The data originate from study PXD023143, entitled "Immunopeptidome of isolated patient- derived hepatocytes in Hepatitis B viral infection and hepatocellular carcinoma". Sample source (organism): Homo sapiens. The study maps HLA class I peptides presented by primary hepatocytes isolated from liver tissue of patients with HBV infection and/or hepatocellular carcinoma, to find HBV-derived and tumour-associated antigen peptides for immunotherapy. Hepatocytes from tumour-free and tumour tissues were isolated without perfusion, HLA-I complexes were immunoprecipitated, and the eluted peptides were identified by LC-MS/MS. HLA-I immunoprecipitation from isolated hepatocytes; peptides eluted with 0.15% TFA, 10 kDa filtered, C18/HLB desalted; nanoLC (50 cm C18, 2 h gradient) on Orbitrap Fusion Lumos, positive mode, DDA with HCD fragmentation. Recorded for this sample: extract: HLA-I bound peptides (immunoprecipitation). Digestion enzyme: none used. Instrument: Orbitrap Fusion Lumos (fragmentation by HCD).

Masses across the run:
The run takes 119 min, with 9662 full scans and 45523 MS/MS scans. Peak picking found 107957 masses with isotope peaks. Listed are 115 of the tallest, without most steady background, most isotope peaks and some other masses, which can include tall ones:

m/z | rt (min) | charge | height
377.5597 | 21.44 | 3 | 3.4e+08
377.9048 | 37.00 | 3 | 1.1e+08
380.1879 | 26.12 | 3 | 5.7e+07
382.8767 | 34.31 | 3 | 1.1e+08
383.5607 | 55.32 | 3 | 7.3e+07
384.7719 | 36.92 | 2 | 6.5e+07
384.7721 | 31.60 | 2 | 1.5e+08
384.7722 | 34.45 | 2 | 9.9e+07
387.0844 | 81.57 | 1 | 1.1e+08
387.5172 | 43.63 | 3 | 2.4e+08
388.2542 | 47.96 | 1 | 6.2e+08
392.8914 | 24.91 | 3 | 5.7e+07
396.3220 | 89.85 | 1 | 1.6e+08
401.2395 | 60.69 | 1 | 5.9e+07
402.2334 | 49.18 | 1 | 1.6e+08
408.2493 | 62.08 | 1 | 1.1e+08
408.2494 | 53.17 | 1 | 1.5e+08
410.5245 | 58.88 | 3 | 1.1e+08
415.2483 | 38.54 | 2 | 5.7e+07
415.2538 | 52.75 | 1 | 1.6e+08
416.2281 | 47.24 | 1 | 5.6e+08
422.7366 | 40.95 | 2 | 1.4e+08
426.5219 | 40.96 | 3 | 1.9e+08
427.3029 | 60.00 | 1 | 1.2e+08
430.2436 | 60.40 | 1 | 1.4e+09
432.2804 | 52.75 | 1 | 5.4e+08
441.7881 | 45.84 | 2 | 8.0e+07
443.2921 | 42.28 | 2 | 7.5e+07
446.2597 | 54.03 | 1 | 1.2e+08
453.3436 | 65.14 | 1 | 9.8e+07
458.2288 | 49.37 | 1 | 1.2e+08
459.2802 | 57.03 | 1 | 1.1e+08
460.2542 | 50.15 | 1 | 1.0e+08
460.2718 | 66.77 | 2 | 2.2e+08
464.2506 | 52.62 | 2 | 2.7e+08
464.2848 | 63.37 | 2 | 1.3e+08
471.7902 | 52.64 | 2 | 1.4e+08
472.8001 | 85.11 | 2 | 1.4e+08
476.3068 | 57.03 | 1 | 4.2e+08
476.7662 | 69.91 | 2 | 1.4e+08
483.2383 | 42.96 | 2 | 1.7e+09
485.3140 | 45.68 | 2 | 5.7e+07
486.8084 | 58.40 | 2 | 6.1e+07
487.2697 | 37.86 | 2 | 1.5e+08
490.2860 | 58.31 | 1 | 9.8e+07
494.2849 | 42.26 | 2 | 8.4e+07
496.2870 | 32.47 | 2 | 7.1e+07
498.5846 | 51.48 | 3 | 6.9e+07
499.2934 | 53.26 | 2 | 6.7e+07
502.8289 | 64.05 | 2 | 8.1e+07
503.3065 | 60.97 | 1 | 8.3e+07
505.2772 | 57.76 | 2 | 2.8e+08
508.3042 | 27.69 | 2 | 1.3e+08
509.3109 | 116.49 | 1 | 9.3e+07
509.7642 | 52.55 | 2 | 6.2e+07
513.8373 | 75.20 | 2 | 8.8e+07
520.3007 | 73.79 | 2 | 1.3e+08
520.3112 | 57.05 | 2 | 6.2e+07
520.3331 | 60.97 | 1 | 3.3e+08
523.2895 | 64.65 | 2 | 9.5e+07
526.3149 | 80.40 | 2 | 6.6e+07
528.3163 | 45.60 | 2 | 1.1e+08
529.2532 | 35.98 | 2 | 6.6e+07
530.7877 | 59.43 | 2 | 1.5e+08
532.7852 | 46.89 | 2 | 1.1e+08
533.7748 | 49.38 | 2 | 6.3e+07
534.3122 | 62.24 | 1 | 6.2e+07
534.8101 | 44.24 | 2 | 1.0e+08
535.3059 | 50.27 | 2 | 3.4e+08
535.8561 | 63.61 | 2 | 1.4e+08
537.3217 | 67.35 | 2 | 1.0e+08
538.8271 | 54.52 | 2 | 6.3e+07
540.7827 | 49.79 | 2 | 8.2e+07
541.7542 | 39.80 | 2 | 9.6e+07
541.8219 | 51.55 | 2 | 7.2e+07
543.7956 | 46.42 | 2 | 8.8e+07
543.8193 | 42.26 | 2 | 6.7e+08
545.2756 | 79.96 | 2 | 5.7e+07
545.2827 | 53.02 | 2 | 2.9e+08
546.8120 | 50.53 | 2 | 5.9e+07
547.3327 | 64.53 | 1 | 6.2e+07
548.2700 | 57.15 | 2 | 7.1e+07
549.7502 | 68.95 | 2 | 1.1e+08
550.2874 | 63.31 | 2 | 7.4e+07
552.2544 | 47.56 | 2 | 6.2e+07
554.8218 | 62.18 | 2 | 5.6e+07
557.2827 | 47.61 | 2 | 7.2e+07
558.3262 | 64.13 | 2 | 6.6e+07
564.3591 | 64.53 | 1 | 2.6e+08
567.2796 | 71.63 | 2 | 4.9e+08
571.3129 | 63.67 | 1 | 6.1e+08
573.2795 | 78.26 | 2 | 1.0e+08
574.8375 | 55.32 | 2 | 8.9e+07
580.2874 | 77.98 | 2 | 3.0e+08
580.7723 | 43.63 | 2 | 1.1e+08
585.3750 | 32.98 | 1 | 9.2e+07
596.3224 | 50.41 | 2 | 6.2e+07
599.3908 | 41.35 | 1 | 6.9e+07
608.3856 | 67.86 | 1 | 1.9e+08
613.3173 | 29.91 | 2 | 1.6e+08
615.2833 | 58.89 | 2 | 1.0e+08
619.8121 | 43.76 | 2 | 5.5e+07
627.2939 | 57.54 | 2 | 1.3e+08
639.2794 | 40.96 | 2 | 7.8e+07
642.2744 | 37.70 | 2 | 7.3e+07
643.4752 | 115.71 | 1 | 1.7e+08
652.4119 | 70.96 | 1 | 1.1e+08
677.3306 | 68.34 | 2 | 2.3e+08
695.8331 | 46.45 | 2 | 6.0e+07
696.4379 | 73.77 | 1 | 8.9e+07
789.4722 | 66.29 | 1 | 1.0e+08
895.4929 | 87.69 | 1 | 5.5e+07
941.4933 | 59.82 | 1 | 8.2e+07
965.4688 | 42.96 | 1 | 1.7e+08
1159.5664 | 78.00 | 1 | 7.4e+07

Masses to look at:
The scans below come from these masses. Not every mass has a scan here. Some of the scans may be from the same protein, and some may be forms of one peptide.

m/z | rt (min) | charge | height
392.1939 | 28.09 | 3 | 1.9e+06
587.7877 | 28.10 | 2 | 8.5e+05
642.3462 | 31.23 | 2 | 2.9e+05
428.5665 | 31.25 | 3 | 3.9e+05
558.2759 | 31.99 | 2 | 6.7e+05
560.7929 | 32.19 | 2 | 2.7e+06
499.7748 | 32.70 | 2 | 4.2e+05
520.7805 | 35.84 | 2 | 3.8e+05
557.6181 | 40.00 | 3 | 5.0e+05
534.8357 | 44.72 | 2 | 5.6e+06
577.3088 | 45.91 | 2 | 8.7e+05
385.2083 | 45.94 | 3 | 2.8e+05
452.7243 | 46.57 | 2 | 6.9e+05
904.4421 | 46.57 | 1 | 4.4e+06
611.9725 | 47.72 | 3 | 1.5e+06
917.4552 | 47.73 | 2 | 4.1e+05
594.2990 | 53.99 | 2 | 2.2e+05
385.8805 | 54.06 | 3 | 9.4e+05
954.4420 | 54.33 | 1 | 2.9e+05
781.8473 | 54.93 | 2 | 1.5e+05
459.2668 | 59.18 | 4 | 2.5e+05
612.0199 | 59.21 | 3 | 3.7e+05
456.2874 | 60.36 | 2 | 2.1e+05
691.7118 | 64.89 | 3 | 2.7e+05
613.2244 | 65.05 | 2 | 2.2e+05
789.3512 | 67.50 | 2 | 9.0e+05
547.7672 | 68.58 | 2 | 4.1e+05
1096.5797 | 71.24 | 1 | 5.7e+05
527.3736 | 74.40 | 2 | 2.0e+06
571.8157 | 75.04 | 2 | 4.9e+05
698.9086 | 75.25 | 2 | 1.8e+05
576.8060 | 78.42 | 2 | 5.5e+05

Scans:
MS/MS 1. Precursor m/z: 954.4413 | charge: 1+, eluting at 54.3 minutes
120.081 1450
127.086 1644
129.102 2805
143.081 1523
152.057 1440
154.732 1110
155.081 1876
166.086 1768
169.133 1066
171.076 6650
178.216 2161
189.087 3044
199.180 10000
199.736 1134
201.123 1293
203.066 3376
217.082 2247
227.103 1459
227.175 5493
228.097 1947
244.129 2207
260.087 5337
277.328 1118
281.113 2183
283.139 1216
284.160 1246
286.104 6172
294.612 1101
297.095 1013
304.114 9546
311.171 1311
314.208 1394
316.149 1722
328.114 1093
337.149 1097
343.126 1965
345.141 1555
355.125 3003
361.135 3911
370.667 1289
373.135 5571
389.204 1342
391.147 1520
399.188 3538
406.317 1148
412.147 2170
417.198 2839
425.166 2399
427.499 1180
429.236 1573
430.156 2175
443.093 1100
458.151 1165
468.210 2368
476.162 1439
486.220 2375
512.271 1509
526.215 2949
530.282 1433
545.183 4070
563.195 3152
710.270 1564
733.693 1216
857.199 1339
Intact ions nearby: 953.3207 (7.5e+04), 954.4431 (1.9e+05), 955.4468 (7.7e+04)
Explained peaks: immonium F 120.08, y1 166.09, a2 199.18, b2 227.18, internal SGD 260.09, y2 281.11, internal SDT-H2O 286.10, internal SDT 304.11, b3 314.21, internal ISD 316.15, internal DTSG 361.14, internal SDTS 391.15, internal ISDT 417.20, y4 425.17, b4 429.24, b5-H2O 512.27, y5 526.22, b5 530.28
Peptide call: IISDTSGDF
Reliability: 95%
Other possibilities: none

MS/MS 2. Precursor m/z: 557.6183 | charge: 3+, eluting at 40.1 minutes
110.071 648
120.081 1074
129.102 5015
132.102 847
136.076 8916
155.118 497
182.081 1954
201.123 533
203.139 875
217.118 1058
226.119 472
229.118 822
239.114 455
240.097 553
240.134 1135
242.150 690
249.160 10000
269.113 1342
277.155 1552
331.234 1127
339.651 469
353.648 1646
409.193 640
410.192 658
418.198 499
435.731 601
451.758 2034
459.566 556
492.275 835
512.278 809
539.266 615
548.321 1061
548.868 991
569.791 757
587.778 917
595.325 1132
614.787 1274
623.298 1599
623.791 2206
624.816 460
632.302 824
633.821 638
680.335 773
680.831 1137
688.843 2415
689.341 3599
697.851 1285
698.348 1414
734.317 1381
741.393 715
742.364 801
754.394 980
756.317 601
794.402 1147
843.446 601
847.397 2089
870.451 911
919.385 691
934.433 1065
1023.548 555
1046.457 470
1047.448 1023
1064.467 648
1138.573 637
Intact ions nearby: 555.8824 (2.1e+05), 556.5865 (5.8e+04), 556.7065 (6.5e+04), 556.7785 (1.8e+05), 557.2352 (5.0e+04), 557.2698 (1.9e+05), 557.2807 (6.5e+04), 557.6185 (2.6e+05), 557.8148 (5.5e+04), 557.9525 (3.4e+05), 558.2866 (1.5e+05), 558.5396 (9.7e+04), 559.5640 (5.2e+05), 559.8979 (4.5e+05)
Explained peaks: y1 132.10, immonium Y 136.08, y2 203.14, internal IQ 242.15, a2 249.16, b2 277.16, y3 331.23, y9^2+ 512.28, y10^2+ 569.79, y11-H2O^2+ 624.82, y11^2+ 633.82, y12-H2O^2+ 688.84, y12-NH3^2+ 689.34, y12^2+ 697.85, y12^2+ iso1 698.35, y13^2+ 754.39, y7 794.40, y9 1023.55, y10 1138.57
Peptide call: YIQQDTKGDYQKAL
Reliability: 99%
Other possibilities: none

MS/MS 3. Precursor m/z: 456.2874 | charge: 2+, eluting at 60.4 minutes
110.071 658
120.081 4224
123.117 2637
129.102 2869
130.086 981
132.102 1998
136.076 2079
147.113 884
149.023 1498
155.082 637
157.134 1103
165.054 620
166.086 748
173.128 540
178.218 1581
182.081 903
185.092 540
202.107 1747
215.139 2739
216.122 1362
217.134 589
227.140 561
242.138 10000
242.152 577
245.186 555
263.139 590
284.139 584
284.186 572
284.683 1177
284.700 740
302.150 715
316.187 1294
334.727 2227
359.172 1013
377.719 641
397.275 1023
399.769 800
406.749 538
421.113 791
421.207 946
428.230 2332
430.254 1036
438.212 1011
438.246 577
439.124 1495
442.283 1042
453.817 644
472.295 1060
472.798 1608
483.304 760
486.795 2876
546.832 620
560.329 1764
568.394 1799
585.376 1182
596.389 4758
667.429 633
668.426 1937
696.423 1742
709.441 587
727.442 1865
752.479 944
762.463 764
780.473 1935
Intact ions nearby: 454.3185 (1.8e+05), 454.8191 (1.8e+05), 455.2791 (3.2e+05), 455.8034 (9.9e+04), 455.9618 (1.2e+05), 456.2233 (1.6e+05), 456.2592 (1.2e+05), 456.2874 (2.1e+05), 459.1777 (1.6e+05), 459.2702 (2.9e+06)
Explained peaks: y1 132.10, a2 157.13, b5^2+ 242.15, y3 316.19, b5 483.30, a6 568.39, b6 596.39, y7-H2O 709.44, y7 727.44, a8 752.48, b8-H2O 762.46, b8 780.47
Peptide call: ALARALPSI
Reliability: 95%
Other possibilities: none

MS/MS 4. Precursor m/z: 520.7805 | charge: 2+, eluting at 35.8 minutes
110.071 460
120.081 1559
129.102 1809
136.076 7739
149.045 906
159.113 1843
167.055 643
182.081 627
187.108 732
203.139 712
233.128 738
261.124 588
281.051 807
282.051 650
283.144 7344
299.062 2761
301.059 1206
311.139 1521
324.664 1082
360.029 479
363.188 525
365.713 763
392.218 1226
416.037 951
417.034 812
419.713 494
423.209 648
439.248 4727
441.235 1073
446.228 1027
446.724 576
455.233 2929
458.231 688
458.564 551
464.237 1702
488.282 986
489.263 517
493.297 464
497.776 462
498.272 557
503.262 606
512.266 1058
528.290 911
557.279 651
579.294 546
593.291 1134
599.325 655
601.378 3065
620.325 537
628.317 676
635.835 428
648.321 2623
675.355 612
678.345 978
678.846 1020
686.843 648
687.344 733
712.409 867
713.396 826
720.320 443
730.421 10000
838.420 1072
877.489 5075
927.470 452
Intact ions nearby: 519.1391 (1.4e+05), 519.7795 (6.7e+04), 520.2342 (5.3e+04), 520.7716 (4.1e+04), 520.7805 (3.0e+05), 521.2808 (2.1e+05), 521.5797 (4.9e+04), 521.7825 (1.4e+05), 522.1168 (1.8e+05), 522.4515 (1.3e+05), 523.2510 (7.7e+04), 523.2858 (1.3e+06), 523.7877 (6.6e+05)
Explained peaks: immonium F 120.08, immonium Y 136.08, y2 203.14, a2 283.14, b2 311.14, y6^2+ 365.71, b6^2+ 419.71, y7^2+ 439.25, b7-H2O^2+ 446.23, b7^2+ 455.23, prec-NH3^2+ 512.27, internal ENRK 528.29, y5 601.38, y6-H2O 712.41, y6-NH3 713.40, y6 730.42, b6 838.42, y7 877.49
Peptide call: YFENRKAL
Reliability: 98%
Other possibilities: none

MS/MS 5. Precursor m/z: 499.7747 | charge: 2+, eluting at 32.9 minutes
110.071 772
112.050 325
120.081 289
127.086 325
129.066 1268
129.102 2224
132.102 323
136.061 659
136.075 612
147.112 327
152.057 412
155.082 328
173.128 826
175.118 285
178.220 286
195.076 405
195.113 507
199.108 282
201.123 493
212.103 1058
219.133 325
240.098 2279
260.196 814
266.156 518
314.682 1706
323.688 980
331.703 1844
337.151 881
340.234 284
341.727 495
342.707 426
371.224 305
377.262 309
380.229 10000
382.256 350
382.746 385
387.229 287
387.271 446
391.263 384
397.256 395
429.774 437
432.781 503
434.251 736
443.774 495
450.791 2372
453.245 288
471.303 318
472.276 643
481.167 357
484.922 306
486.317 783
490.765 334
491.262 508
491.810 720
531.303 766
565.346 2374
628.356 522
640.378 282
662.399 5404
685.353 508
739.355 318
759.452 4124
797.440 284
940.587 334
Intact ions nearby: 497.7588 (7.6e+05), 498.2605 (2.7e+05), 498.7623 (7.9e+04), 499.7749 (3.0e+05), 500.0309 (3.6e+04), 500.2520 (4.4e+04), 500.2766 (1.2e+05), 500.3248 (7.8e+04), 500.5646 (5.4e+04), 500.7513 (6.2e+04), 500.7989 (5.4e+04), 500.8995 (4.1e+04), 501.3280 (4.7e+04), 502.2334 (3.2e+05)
Explained peaks: immonium H 110.07, y1 132.10, internal PP 195.11, a2 212.10, b2 240.10, y2 260.20, y6^2+ 331.70, b3 337.15, y7^2+ 380.23, y3 397.26, internal PAHK 434.25, prec-H2O^2+ 490.77, prec-NH3^2+ 491.26, internal PPAHK 531.30, y5 565.35, internal PPPAHK 628.36, y6 662.40, b7 739.36, y7 759.45
Peptide call: [Gln->pyro-Glu]-QQPPPAHKI
Reliability: 99%
Other possibilities: none

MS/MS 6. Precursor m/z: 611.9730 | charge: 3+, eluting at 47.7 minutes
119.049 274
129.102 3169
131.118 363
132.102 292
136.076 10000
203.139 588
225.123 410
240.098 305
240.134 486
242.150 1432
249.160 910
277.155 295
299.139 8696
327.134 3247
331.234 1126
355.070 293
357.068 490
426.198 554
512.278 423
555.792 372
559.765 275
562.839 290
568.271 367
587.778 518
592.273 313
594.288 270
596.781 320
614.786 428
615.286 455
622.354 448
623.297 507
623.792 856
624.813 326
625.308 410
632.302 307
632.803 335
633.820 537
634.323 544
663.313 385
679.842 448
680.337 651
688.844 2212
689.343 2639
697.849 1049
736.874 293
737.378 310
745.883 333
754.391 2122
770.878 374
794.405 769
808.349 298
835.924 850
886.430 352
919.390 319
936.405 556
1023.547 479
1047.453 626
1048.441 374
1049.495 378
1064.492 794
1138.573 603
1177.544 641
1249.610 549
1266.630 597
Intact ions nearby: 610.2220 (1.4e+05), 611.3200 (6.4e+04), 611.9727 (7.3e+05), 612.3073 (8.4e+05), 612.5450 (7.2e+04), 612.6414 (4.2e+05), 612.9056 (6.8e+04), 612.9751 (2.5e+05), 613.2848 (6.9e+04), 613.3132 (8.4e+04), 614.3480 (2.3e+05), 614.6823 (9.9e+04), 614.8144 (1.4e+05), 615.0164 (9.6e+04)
Compared with scan 2, the neutral mass is about 163.06 Da heavier. Shared peaks include that scan's y3, y7, y9, y9^2+, y10, y11^2+, y12^2+ and y13^2+.
Explained peaks: y1 132.10, immonium Y 136.08, y2 203.14, internal IQ 242.15, internal YI-CO 249.16, internal YI 277.16, a2 299.14, b2 327.13, y3 331.23, y9^2+ 512.28, b4 568.27, y5 622.35, y11-H2O^2+ 624.81, y11-NH3^2+ 625.31, y11^2+ 633.82, y11^2+ iso1 634.32, y12-H2O^2+ 688.84, y12-H2O^2+ iso1 689.34, y12^2+ 697.85, y6 737.38, y13-NH3^2+ 745.88, y13^2+ 754.39, y7 794.41, y14^2+ 835.92, y9 1023.55, y10 1138.57, y11-NH3 1249.61, y11 1266.63
Peptide call: YYIQQDTKGDYQKAL
Reliability: 99%
Other possibilities: none

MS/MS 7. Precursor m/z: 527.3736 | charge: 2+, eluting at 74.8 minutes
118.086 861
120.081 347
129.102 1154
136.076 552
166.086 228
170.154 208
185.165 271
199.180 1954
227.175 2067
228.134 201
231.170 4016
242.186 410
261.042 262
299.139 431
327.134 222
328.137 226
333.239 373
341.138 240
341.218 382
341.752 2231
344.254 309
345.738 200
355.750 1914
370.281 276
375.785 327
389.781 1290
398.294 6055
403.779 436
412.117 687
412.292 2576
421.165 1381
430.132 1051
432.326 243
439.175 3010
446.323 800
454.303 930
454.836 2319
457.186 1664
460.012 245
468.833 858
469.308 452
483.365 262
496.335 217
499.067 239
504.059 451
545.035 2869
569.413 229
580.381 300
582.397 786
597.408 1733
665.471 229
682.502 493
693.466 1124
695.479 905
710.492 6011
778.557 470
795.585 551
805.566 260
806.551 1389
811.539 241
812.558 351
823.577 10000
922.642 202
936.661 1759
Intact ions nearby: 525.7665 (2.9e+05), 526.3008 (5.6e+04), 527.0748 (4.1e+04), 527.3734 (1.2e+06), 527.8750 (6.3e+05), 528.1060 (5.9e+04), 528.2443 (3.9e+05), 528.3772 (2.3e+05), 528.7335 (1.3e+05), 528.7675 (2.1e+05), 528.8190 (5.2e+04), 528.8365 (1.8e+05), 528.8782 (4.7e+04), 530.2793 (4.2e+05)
Explained peaks: y1 118.09, internal LI-CO 199.18, internal LI 227.18, internal NL 228.13, y2 231.17, b2 242.19, internal NLI 341.22, y3 344.25, b6^2+ 355.75, b3 370.28, b7-NH3^2+ 403.78, b7^2+ 412.29, internal NLIL 454.30, b8^2+ 468.83, a5 569.41, b5-NH3 580.38, b5 597.41, a6 682.50, b6-NH3 693.47, b6 710.49, a7 795.59, b7-H2O 805.57, b7-NH3 806.55, y7 812.56, b7 823.58, b8 936.66
Peptide call: KLKNLILLV
Reliability: 98%
Other possibilities: none

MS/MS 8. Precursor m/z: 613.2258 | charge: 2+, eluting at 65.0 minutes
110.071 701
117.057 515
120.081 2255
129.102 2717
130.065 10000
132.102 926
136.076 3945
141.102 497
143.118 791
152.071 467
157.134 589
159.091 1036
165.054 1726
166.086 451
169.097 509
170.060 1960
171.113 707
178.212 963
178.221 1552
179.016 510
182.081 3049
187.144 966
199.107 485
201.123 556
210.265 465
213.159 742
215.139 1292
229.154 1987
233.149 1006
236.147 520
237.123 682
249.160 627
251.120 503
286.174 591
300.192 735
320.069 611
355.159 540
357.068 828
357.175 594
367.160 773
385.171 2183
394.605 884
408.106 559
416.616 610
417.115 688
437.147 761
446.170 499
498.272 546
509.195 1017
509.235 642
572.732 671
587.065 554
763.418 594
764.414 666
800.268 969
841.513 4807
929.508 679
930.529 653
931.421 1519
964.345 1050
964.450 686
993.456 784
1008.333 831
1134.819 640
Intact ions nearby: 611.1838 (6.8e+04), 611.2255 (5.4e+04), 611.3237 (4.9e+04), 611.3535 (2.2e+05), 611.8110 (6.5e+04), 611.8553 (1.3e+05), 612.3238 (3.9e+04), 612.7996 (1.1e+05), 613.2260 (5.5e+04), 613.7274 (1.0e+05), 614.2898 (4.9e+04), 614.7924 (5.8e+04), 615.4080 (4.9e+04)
Explained peaks: nothing assigned
Peptide call: not identified

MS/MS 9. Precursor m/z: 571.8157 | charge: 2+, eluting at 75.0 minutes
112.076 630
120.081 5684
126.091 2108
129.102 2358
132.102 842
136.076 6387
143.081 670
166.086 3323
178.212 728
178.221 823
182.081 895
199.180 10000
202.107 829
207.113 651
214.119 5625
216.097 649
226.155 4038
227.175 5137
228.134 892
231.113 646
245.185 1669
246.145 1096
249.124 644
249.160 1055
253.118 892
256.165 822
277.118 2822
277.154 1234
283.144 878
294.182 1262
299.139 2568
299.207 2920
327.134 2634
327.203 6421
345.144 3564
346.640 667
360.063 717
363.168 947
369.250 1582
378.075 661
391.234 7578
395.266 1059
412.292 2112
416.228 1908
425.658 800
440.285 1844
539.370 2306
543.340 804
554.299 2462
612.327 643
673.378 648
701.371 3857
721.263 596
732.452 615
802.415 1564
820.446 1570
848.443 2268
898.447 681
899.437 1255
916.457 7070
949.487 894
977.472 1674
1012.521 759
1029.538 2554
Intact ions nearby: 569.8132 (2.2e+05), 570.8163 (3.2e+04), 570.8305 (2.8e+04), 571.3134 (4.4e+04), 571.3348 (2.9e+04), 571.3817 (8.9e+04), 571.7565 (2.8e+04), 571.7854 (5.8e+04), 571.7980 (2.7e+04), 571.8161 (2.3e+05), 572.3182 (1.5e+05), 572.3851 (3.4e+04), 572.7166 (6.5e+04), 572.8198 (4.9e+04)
Explained peaks: immonium F 120.08, immonium Y 136.08, y1 166.09, a2 199.18, internal NT 216.10, internal PK 226.16, b2 227.18, internal LN 228.13, internal TF-H2O 231.11, internal TF 249.12, y2-NH3 277.15, y2 294.18, internal NTF 363.17, y3 391.23, y4 554.30, y5 701.37, y6 802.42, y7-H2O 898.45, y7-NH3 899.44, y7 916.46, y8-NH3 1012.52, y8 1029.54
Peptide call: ILNTFYPKF
Reliability: 99%
Other possibilities: none

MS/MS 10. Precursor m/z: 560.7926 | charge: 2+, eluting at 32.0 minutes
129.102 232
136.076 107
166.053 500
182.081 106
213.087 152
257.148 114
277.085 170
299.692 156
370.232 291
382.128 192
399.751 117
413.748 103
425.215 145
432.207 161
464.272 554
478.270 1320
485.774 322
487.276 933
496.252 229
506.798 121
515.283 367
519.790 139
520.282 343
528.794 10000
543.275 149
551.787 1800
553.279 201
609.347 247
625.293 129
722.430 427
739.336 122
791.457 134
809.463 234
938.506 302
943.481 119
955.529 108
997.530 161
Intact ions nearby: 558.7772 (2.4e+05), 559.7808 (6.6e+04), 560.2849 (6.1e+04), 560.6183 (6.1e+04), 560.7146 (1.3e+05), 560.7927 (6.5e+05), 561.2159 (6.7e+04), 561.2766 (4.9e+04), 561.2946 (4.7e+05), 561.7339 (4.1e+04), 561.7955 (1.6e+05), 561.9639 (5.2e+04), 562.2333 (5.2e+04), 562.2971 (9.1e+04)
Explained peaks: y1 166.05, b4^2+ 257.15, y2-H2O 277.09, b6^2+ 370.23, y3 382.13, b7^2+ 413.75, b8^2+ 478.27, prec-CH4SO^2+ 528.79, prec-H2O^2+ 551.79, b5-NH3 609.35, b6-NH3 722.43, b7-NH3 809.46, b8-NH3 938.51, b8 955.53
Peptide call: RRAEILSEM[Oxidation]
Reliability: 99%
Other possibilities: none

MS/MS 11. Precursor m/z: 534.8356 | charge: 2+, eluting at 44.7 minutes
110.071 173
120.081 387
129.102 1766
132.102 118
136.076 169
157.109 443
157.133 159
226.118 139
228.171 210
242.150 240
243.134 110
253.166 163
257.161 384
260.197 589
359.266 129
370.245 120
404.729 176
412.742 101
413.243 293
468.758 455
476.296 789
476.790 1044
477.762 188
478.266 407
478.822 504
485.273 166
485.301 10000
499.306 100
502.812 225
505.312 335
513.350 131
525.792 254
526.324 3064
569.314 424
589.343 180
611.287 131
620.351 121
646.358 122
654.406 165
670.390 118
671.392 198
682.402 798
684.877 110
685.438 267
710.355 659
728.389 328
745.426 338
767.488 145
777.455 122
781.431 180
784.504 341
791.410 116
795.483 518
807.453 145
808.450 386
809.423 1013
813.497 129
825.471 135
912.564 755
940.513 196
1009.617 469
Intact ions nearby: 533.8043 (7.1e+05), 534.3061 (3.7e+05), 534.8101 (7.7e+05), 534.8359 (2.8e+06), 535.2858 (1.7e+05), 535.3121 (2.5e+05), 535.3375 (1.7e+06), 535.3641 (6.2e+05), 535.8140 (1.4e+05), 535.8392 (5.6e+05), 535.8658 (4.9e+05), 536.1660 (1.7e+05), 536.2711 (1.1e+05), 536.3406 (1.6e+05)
Explained peaks: y2-NH3 257.16, y3-NH3 370.25, b8^2+ 476.30, prec-NH3^2+ 526.32, b5 569.31, a6 654.41, b6 682.40, y6 685.44, a7 767.49, y7 784.50, b7 795.48, y8 912.56
Peptide call: RQVGQIIRV
Reliability: 99%
Other possibilities: none
Looks chimeric with: KYM[Oxidation]TAVVKL, charge 2, m/z 534.81; its peaks: y1 132.10, y2 260.20, y3 359.27, b5 611.29, b6 710.36, y7 777.46, b7 809.42, y8 940.51

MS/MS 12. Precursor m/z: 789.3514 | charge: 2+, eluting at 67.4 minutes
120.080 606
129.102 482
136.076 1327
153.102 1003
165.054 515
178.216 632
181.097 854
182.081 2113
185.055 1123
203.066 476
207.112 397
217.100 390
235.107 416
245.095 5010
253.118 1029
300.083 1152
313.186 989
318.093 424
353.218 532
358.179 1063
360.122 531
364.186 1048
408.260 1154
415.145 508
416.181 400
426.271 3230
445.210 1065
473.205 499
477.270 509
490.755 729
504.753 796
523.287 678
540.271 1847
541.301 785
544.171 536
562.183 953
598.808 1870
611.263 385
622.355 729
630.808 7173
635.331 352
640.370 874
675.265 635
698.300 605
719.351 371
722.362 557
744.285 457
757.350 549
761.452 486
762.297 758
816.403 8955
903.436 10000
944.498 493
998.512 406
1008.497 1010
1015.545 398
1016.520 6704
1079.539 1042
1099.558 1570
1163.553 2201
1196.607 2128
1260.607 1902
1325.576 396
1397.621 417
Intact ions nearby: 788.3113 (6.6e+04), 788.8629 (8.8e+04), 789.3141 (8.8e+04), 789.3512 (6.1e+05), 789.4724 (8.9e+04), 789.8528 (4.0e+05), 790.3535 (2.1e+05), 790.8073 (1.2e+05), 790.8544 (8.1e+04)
Explained peaks: immonium F 120.08, immonium Y 136.08, y1 182.08, b2-H2O 185.06, b2 203.07, internal PM[Oxidation]-CO 217.10, y2-H2O 235.11, internal PM[Oxidation] 245.10, y2 253.12, b3-H2O 300.08, b3 318.09, internal PM[Oxidation]L 358.18, internal DPM[Oxidation] 360.12, b4 415.15, y3 416.18, internal PM[Oxidation]LS 445.21, internal DPM[Oxidation]L 473.21, b5-H2O 544.17, b5 562.18, y10-CH4SO^2+ 598.81, b6-CH4SO 611.26, y10^2+ 630.81, internal PRFYA 635.33, b6 675.27, b7-CH4SO 698.30, y5 719.35, b7-H2O 744.29, prec-CH4SO^2+ 757.35, b7 762.30, y6 816.40, y7 903.44, y8-H2O 998.51, y8 1016.52, y9-CH4SO 1099.56, y9 1163.55, y10-CH4SO 1196.61, y10 1260.61, b11 1325.58
Peptide call: DSDPM[Oxidation]LSPRFYAY
Reliability: 99%
Other possibilities: none

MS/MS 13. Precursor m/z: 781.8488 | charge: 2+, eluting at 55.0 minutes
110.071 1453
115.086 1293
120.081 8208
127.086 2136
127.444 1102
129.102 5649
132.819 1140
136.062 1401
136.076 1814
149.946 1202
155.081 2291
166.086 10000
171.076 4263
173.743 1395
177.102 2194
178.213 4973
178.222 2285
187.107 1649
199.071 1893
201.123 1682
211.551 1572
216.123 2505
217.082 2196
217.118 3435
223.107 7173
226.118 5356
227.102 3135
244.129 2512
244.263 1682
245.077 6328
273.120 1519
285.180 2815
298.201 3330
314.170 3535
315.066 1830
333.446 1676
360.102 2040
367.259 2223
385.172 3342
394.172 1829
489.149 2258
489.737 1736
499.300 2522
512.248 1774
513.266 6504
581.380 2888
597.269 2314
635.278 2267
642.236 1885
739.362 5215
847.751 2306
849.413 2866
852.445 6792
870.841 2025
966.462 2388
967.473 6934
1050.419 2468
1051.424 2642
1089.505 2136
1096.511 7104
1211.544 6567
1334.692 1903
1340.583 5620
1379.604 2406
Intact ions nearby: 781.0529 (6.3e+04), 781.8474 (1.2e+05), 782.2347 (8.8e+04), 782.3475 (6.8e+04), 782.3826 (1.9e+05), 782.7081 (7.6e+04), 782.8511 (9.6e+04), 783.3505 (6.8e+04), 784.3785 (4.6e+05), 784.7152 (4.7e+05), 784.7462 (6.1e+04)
Explained peaks: immonium F 120.08, y1 166.09, y2 223.11, internal DED 360.10, internal PSEA 385.17, internal DEDE 489.15, b5 513.27, b11-H2O^2+ 597.27, b7 739.36, b8 852.45, b9 967.47, y9 1050.42, y9 iso1 1051.42, b10 1096.51, b11 1211.54, b12 1340.58, b13-H2O 1379.60
Peptide call: KPSEAPELDEDEGF
Reliability: 99%
Other possibilities: none

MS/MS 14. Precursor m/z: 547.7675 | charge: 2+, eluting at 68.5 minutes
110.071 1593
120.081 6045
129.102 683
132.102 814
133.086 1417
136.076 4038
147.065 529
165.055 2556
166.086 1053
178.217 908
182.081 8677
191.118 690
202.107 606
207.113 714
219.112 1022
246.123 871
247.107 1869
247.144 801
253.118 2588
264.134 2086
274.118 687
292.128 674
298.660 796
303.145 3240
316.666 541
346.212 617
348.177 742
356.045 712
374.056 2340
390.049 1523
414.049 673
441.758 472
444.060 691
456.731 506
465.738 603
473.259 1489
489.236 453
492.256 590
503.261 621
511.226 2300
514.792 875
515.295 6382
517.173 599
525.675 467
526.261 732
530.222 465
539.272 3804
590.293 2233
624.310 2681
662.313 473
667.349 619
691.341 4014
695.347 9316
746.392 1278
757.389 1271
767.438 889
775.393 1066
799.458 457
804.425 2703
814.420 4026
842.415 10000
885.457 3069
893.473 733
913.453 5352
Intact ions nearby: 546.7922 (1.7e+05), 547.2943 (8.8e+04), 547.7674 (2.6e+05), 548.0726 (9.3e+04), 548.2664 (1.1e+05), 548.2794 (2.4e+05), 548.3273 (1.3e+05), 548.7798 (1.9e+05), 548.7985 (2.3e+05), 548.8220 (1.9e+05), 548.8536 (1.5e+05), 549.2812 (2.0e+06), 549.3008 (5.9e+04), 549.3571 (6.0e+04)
Explained peaks: immonium F 120.08, immonium Y 136.08, y1 182.08, internal AF-CO 191.12, internal AF 219.11, y2 253.12, b6^2+ 348.18, y8^2+ 492.26, b4 511.23, b5 624.31, a6 667.35, b6 695.35, a7 814.42, b7 842.42, a8 885.46, b8 913.45
Peptide call: [Gln->pyro-Glu]-QRQDIAFAY
Reliability: 99%
Other possibilities: none

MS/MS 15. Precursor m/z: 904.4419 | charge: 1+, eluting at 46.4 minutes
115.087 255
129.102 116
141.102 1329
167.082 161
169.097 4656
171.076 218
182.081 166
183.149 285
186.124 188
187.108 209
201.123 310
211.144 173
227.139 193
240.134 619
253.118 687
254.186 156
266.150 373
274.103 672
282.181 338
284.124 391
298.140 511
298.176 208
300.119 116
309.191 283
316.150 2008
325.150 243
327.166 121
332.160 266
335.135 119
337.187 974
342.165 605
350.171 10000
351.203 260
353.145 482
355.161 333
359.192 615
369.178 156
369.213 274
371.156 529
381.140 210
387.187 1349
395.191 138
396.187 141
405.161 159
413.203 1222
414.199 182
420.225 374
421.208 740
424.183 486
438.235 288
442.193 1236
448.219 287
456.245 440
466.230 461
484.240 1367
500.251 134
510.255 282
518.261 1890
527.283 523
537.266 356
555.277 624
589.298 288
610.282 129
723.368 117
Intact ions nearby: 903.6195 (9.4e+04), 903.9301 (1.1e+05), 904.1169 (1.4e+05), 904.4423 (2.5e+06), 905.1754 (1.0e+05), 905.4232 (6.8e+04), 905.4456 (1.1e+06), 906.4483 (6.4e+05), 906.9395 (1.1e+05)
Explained peaks: internal AP-CO 141.10, internal AP 169.10, y1 182.08, b2 201.12, internal APA 240.13, y2 253.12, internal PAP 266.15, internal SDA 274.10, internal DAP 284.12, b3 316.15, y3-H2O 332.16, internal APAP 337.19, y3 350.17, internal DAPA 355.16, a4 359.19, b4-H2O 369.18, internal SDAP 371.16, b4 387.19, y4 421.21, a5 456.25, b5-H2O 466.23, b5 484.24, y5 518.26, a6 527.28, b6-H2O 537.27, b6 555.28, y6 589.30, b8 723.37
Peptide call: ISDAPAPAY
Reliability: 99%
Other possibilities: none

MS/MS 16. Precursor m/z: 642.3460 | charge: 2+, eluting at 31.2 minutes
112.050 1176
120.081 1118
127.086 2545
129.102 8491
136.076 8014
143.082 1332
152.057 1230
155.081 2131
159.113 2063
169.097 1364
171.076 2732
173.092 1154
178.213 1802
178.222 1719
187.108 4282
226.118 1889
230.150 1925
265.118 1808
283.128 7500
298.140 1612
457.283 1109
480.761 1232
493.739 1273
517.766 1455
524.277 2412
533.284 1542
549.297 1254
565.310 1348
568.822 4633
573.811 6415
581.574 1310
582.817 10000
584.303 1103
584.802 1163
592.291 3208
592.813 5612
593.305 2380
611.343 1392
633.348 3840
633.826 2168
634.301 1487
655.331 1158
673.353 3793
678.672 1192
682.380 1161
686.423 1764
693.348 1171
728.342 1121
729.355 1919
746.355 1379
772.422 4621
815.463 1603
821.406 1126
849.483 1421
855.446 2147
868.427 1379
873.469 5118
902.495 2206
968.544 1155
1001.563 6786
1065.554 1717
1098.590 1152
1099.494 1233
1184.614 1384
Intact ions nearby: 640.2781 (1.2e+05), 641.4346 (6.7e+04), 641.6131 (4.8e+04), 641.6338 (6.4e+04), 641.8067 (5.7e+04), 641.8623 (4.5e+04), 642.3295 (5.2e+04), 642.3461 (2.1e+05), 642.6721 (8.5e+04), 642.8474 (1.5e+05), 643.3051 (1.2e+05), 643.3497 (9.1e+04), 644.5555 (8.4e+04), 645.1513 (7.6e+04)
Explained peaks: immonium Y 136.08, a2 159.11, b2-H2O 169.10, b2 187.11, internal TK 230.15, y2-H2O 265.12, y2 283.13, b3-H2O 298.14, y10^2+ 549.30, b11-H2O^2+ 573.81, b11^2+ 582.82, b6-H2O 584.30, y11^2+ 592.81, y5 611.34, prec-H2O^2+ 633.35, prec-NH3^2+ 633.83, b7 673.35, y6 682.38, b8 772.42, b9 873.47, y9 968.54, b10 1001.56, y11 1184.61
Peptide call: VSEGTKAVTKYT
Reliability: 99%
Other possibilities: none

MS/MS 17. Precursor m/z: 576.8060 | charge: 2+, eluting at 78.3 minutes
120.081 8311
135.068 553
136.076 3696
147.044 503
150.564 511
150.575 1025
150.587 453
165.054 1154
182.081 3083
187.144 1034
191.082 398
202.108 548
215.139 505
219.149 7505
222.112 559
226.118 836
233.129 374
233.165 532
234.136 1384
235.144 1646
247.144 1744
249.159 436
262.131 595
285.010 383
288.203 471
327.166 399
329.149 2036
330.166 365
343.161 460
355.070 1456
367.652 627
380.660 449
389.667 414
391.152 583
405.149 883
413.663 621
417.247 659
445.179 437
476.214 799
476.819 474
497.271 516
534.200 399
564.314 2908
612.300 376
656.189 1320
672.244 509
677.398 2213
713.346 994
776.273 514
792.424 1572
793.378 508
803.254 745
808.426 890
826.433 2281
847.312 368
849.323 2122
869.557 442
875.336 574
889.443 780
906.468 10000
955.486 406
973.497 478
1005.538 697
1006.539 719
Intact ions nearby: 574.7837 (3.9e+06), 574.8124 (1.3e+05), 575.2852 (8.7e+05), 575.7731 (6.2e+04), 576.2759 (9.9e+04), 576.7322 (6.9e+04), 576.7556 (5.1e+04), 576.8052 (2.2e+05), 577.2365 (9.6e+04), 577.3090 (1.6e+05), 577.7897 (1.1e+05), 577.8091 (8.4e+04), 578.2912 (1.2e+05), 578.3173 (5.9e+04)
Explained peaks: immonium F 120.08, a2 219.15, b2 247.14, y2 288.20, internal NDI 343.16, y3 417.25, b4 476.21, y4 564.31, y5 677.40, y6 792.42, y7-NH3 889.44, y7 906.47, y8 1005.54, y8 iso1 1006.54
Peptide call: FVNDIFERI
Reliability: 99%
Other possibilities: none

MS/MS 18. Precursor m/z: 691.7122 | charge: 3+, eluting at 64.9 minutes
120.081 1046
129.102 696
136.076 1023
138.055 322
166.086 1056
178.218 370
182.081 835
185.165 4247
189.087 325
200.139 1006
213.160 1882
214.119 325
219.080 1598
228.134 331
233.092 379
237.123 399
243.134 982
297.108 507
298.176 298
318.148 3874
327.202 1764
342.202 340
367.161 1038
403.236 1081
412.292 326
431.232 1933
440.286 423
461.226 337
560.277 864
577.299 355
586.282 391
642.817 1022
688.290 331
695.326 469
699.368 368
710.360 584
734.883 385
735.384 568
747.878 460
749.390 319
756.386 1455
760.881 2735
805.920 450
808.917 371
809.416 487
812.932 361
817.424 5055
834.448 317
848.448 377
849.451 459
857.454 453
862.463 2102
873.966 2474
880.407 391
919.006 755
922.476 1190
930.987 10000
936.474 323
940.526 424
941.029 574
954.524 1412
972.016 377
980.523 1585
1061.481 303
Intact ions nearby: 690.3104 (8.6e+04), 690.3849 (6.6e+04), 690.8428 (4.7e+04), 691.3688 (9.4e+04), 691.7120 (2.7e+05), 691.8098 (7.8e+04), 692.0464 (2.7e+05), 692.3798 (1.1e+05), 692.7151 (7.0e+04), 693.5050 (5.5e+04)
Explained peaks: immonium F 120.08, y1 166.09, a2 185.17, internal NI-CO 200.14, b2 213.16, internal VN 214.12, internal NI 228.13, y2 237.12, b3 327.20, a4 412.29, b4 440.29, y12^2+ 710.36, y6 749.39, y13^2+ 760.88, y14-NH3^2+ 808.92, y14-NH3^2+ iso1 809.42, y14^2+ 817.42, b15^2+ 862.46, y15^2+ 873.97, b16^2+ 919.01, y16-NH3^2+ 922.48, y16^2+ 930.99, b17^2+ 954.52, y17-NH3^2+ 972.02, y17^2+ 980.52
Peptide call: IVNILTNRSNAQRQDIAF
Reliability: 99%
Other possibilities: none

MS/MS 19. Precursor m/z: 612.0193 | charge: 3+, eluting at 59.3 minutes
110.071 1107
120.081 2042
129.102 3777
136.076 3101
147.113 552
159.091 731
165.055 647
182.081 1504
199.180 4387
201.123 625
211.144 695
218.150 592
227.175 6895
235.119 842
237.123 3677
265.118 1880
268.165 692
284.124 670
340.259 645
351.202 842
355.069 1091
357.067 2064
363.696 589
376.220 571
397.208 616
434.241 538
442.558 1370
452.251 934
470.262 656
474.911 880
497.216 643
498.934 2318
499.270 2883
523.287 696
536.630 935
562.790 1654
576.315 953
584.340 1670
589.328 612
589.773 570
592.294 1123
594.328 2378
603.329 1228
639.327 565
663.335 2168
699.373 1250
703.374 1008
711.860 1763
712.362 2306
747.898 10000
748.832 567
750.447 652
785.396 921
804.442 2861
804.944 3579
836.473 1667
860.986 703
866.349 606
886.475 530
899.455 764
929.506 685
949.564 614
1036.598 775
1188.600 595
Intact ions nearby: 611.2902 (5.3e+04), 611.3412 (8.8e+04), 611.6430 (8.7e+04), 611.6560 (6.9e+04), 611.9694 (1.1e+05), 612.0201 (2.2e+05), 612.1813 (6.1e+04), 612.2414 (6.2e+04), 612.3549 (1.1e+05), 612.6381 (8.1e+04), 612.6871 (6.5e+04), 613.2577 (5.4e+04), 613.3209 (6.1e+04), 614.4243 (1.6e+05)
Explained peaks: immonium H 110.07, a2 199.18, y2-NH3 201.12, y2 218.15, b2 227.18, internal LPG 268.17, internal PGE 284.12, b3 340.26, y4 376.22, internal LPGE 397.21, y15^3+ 498.93, y15^3+ iso1 499.27, y16^3+ 536.63, y6 592.29, y14^2+ 699.37, y15^2+ 747.90, y16^2+ 804.44, y16^2+ iso1 804.94, y17^2+ 860.99, y9 899.46
Peptide call: LLLPGELAKHAVSEGTKA
Reliability: 90%
Other possibilities: none

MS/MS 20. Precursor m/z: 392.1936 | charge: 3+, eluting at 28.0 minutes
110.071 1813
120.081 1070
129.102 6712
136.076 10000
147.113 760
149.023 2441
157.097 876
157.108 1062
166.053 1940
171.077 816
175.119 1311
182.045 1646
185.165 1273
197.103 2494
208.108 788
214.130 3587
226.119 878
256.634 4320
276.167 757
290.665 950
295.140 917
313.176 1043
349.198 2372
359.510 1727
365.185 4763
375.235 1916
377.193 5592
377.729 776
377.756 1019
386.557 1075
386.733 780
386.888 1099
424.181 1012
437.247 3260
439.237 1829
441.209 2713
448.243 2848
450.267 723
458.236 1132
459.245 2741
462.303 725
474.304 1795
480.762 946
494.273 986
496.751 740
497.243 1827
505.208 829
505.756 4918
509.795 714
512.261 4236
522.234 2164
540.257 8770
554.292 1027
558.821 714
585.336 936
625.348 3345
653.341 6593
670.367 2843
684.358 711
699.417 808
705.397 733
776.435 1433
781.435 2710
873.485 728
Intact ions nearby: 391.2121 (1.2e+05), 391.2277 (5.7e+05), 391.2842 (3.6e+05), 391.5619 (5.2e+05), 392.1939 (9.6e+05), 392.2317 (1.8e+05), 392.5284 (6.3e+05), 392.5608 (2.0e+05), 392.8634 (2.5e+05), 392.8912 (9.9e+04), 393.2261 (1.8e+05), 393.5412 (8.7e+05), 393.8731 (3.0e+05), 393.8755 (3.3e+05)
Explained peaks: immonium Y 136.08, y1 166.05, b2-NH3 197.10, b2 214.13, a3 349.20, b3 377.19, b7-H2O^2+ 439.24, b7^2+ 448.24, y4-CH4SO 458.24, b8-NH3^2+ 496.75, y4-NH3 505.21, a4 512.26, y4 522.23, b4 540.26, a5 625.35, b5 653.34, b6 781.44
Peptide call: GRYYLKNNM[Oxidation]
Reliability: 99%
Other possibilities: none

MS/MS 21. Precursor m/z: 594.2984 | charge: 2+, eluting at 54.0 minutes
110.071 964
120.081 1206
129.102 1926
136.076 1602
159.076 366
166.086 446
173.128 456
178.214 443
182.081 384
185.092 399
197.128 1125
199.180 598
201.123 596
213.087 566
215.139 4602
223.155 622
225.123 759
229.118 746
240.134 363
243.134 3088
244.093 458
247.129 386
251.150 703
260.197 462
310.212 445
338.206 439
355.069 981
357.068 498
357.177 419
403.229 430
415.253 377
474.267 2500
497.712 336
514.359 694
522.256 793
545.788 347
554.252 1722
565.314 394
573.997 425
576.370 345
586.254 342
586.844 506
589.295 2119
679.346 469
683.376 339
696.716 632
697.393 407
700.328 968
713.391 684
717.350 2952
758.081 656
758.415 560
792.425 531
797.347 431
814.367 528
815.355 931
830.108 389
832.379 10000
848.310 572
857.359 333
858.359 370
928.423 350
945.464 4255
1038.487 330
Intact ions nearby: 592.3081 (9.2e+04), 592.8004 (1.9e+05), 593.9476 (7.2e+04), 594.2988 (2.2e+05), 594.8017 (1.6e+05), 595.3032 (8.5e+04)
Explained peaks: a2 215.14, b2-H2O 225.12, y2-H2O 229.12, b2 243.13, internal DQ 244.09, y2 247.13, b3-H2O 338.21, internal IDQ 357.18, y3 403.23, y4 474.27, y5 589.30, y6-NH3 700.33, y6 717.35, y7-H2O 814.37, y7-NH3 815.36, y7 832.38, y8 945.46, b9-H2O 1038.49
Peptide call: ELIDQDARDL
Reliability: 99%
Other possibilities: none

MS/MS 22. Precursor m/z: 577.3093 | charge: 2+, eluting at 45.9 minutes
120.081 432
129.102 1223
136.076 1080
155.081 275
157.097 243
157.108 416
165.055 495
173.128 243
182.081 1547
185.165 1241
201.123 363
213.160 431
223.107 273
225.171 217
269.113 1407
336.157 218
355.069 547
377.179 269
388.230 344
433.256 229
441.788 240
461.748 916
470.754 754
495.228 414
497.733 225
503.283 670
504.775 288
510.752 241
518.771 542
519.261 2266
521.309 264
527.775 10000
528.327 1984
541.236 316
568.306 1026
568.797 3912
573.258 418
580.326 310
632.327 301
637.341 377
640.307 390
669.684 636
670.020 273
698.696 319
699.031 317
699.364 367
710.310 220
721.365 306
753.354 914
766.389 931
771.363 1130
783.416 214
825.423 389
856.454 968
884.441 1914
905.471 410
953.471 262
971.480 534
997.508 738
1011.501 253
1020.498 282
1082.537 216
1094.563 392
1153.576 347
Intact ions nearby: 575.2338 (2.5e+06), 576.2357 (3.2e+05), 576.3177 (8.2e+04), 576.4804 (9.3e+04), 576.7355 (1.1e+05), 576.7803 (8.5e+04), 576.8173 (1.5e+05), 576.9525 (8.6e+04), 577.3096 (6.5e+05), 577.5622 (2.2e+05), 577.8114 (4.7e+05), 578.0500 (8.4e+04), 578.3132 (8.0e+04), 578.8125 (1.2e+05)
Explained peaks: immonium F 120.08, immonium Y 136.08, y3 388.23, b3 433.26, b7^2+ 461.75, b8^2+ 518.77, prec-H2O^2+ 568.31, prec-NH3^2+ 568.80, b4 580.33, b5 637.34, y6 721.37, b6 766.39, b7-NH3 905.47, y8 997.51
Peptide call: RLYFGERNV
Reliability: 99%
Other possibilities: none

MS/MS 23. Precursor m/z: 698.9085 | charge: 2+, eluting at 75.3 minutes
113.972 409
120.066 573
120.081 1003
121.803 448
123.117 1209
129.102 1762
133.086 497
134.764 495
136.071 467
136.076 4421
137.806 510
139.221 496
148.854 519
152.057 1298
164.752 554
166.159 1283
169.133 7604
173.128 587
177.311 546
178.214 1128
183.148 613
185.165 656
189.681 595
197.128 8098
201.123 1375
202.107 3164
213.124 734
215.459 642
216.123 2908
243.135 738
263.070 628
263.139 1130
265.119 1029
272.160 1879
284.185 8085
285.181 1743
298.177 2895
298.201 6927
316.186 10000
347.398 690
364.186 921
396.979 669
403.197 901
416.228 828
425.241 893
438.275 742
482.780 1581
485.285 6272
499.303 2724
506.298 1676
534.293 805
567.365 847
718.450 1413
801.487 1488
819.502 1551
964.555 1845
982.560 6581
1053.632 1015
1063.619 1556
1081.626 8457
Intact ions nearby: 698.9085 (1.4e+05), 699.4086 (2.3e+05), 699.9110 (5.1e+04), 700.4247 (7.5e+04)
Explained peaks: y1 120.07, immonium Y 136.08, y2-H2O 201.12, y3-H2O 298.18, y3 316.19, internal VTY 364.19, b8-H2O^2+ 482.78, b4 506.30, b6 718.45, b7-H2O 801.49, b7 819.50, b8-H2O 964.56, b8 982.56, a9 1053.63, b9-H2O 1063.62, b9 1081.63
Peptide call: KLYTLVTYVPVT
Reliability: 98%
Other possibilities: none

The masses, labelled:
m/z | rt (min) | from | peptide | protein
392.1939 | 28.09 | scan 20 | GRYYLKNNM[Oxidation] | RAPGEF2 (or a close relative)
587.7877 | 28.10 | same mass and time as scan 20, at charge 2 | GRYYLKNNM[Oxidation] | RAPGEF2 (or a close relative)
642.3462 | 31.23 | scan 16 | VSEGTKAVTKYT | H2BC4 (or a close relative)
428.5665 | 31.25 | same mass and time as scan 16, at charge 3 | VSEGTKAVTKYT | H2BC4 (or a close relative)
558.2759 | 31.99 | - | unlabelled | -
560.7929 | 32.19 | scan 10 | RRAEILSEM[Oxidation] | OAS3
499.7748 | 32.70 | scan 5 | [Gln->pyro-Glu]-QQPPPAHKI | RAPGEF2
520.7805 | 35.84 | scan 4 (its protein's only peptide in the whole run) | YFENRKAL | WIZ (rests on one peptide)
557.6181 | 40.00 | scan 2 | YIQQDTKGDYQKAL | ANXA2 (or a close relative)
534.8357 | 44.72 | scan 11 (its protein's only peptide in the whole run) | RQVGQIIRV | ACOT2 (rests on one peptide)
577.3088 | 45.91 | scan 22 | RLYFGERNV | MTOR
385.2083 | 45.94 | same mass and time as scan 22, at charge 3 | RLYFGERNV | MTOR
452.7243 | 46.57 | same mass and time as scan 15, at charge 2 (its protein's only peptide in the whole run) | ISDAPAPAY | REEP4 (rests on one peptide)
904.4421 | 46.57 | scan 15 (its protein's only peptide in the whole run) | ISDAPAPAY | REEP4 (rests on one peptide)
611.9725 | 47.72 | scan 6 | YYIQQDTKGDYQKAL | ANXA2 (or a close relative)
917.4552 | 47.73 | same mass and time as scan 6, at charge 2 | YYIQQDTKGDYQKAL | ANXA2 (or a close relative)
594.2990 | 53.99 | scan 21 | ELIDQDARDL | ANXA2
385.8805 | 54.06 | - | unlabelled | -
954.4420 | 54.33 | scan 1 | IISDTSGDF | ANXA2 (or a close relative)
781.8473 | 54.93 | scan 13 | KPSEAPELDEDEGF | LSP1
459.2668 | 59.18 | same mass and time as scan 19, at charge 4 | LLLPGELAKHAVSEGTKA | H2BC4 (or a close relative)
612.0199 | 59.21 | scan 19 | LLLPGELAKHAVSEGTKA | H2BC4 (or a close relative)
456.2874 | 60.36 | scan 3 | ALARALPSI | LBP
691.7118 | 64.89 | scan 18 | IVNILTNRSNAQRQDIAF | ANXA2
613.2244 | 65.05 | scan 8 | unlabelled | -
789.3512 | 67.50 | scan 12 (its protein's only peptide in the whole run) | DSDPM[Oxidation]LSPRFYAY | FAM13A (rests on one peptide)
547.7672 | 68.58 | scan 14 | [Gln->pyro-Glu]-QRQDIAFAY | ANXA2
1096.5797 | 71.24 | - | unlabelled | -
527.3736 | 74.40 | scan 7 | KLKNLILLV | OAS3
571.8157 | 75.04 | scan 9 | ILNTFYPKF | LBP
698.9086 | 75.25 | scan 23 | KLYTLVTYVPVT | RPL31
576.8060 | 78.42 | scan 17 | FVNDIFERI | H2BC4 (or a close relative)

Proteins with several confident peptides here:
- Scans 1, 2, 6, 14, 18 and 21: 6 peptides of Annexin A2 (ANXA2, P07355). These scans cover residues 56-75, 159-167, 189-198 and 317-331 of its 339 residues. 3 of the peptides could also come from a close relative.
- Scans 3 and 9: 2 peptides of Lipopolysaccharide-binding protein (LBP, P18428). These scans cover residues 3-11 and 432-440 of its 481 residues.
- Scans 5 and 20: 2 peptides of Rap guanine nucleotide exchange factor 2 (RAPGEF2, Q9Y4G8). These scans cover residues 683-691 and 1042-1050 of its 1499 residues. 1 of the peptides could also come from a close relative.
- Scans 7 and 10: 2 peptides of 2'-5'-oligoadenylate synthase 3 (OAS3, Q9Y6K5). These scans cover residues 93-101 and 198-206 of its 1087 residues.
- Scans 16, 17 and 19: 3 peptides of Histone H2B type 1-C/E/F/G/I (H2BC4, P62807). These scans cover residues 66-74 and 101-123 of its 126 residues. Each could also come from a close relative.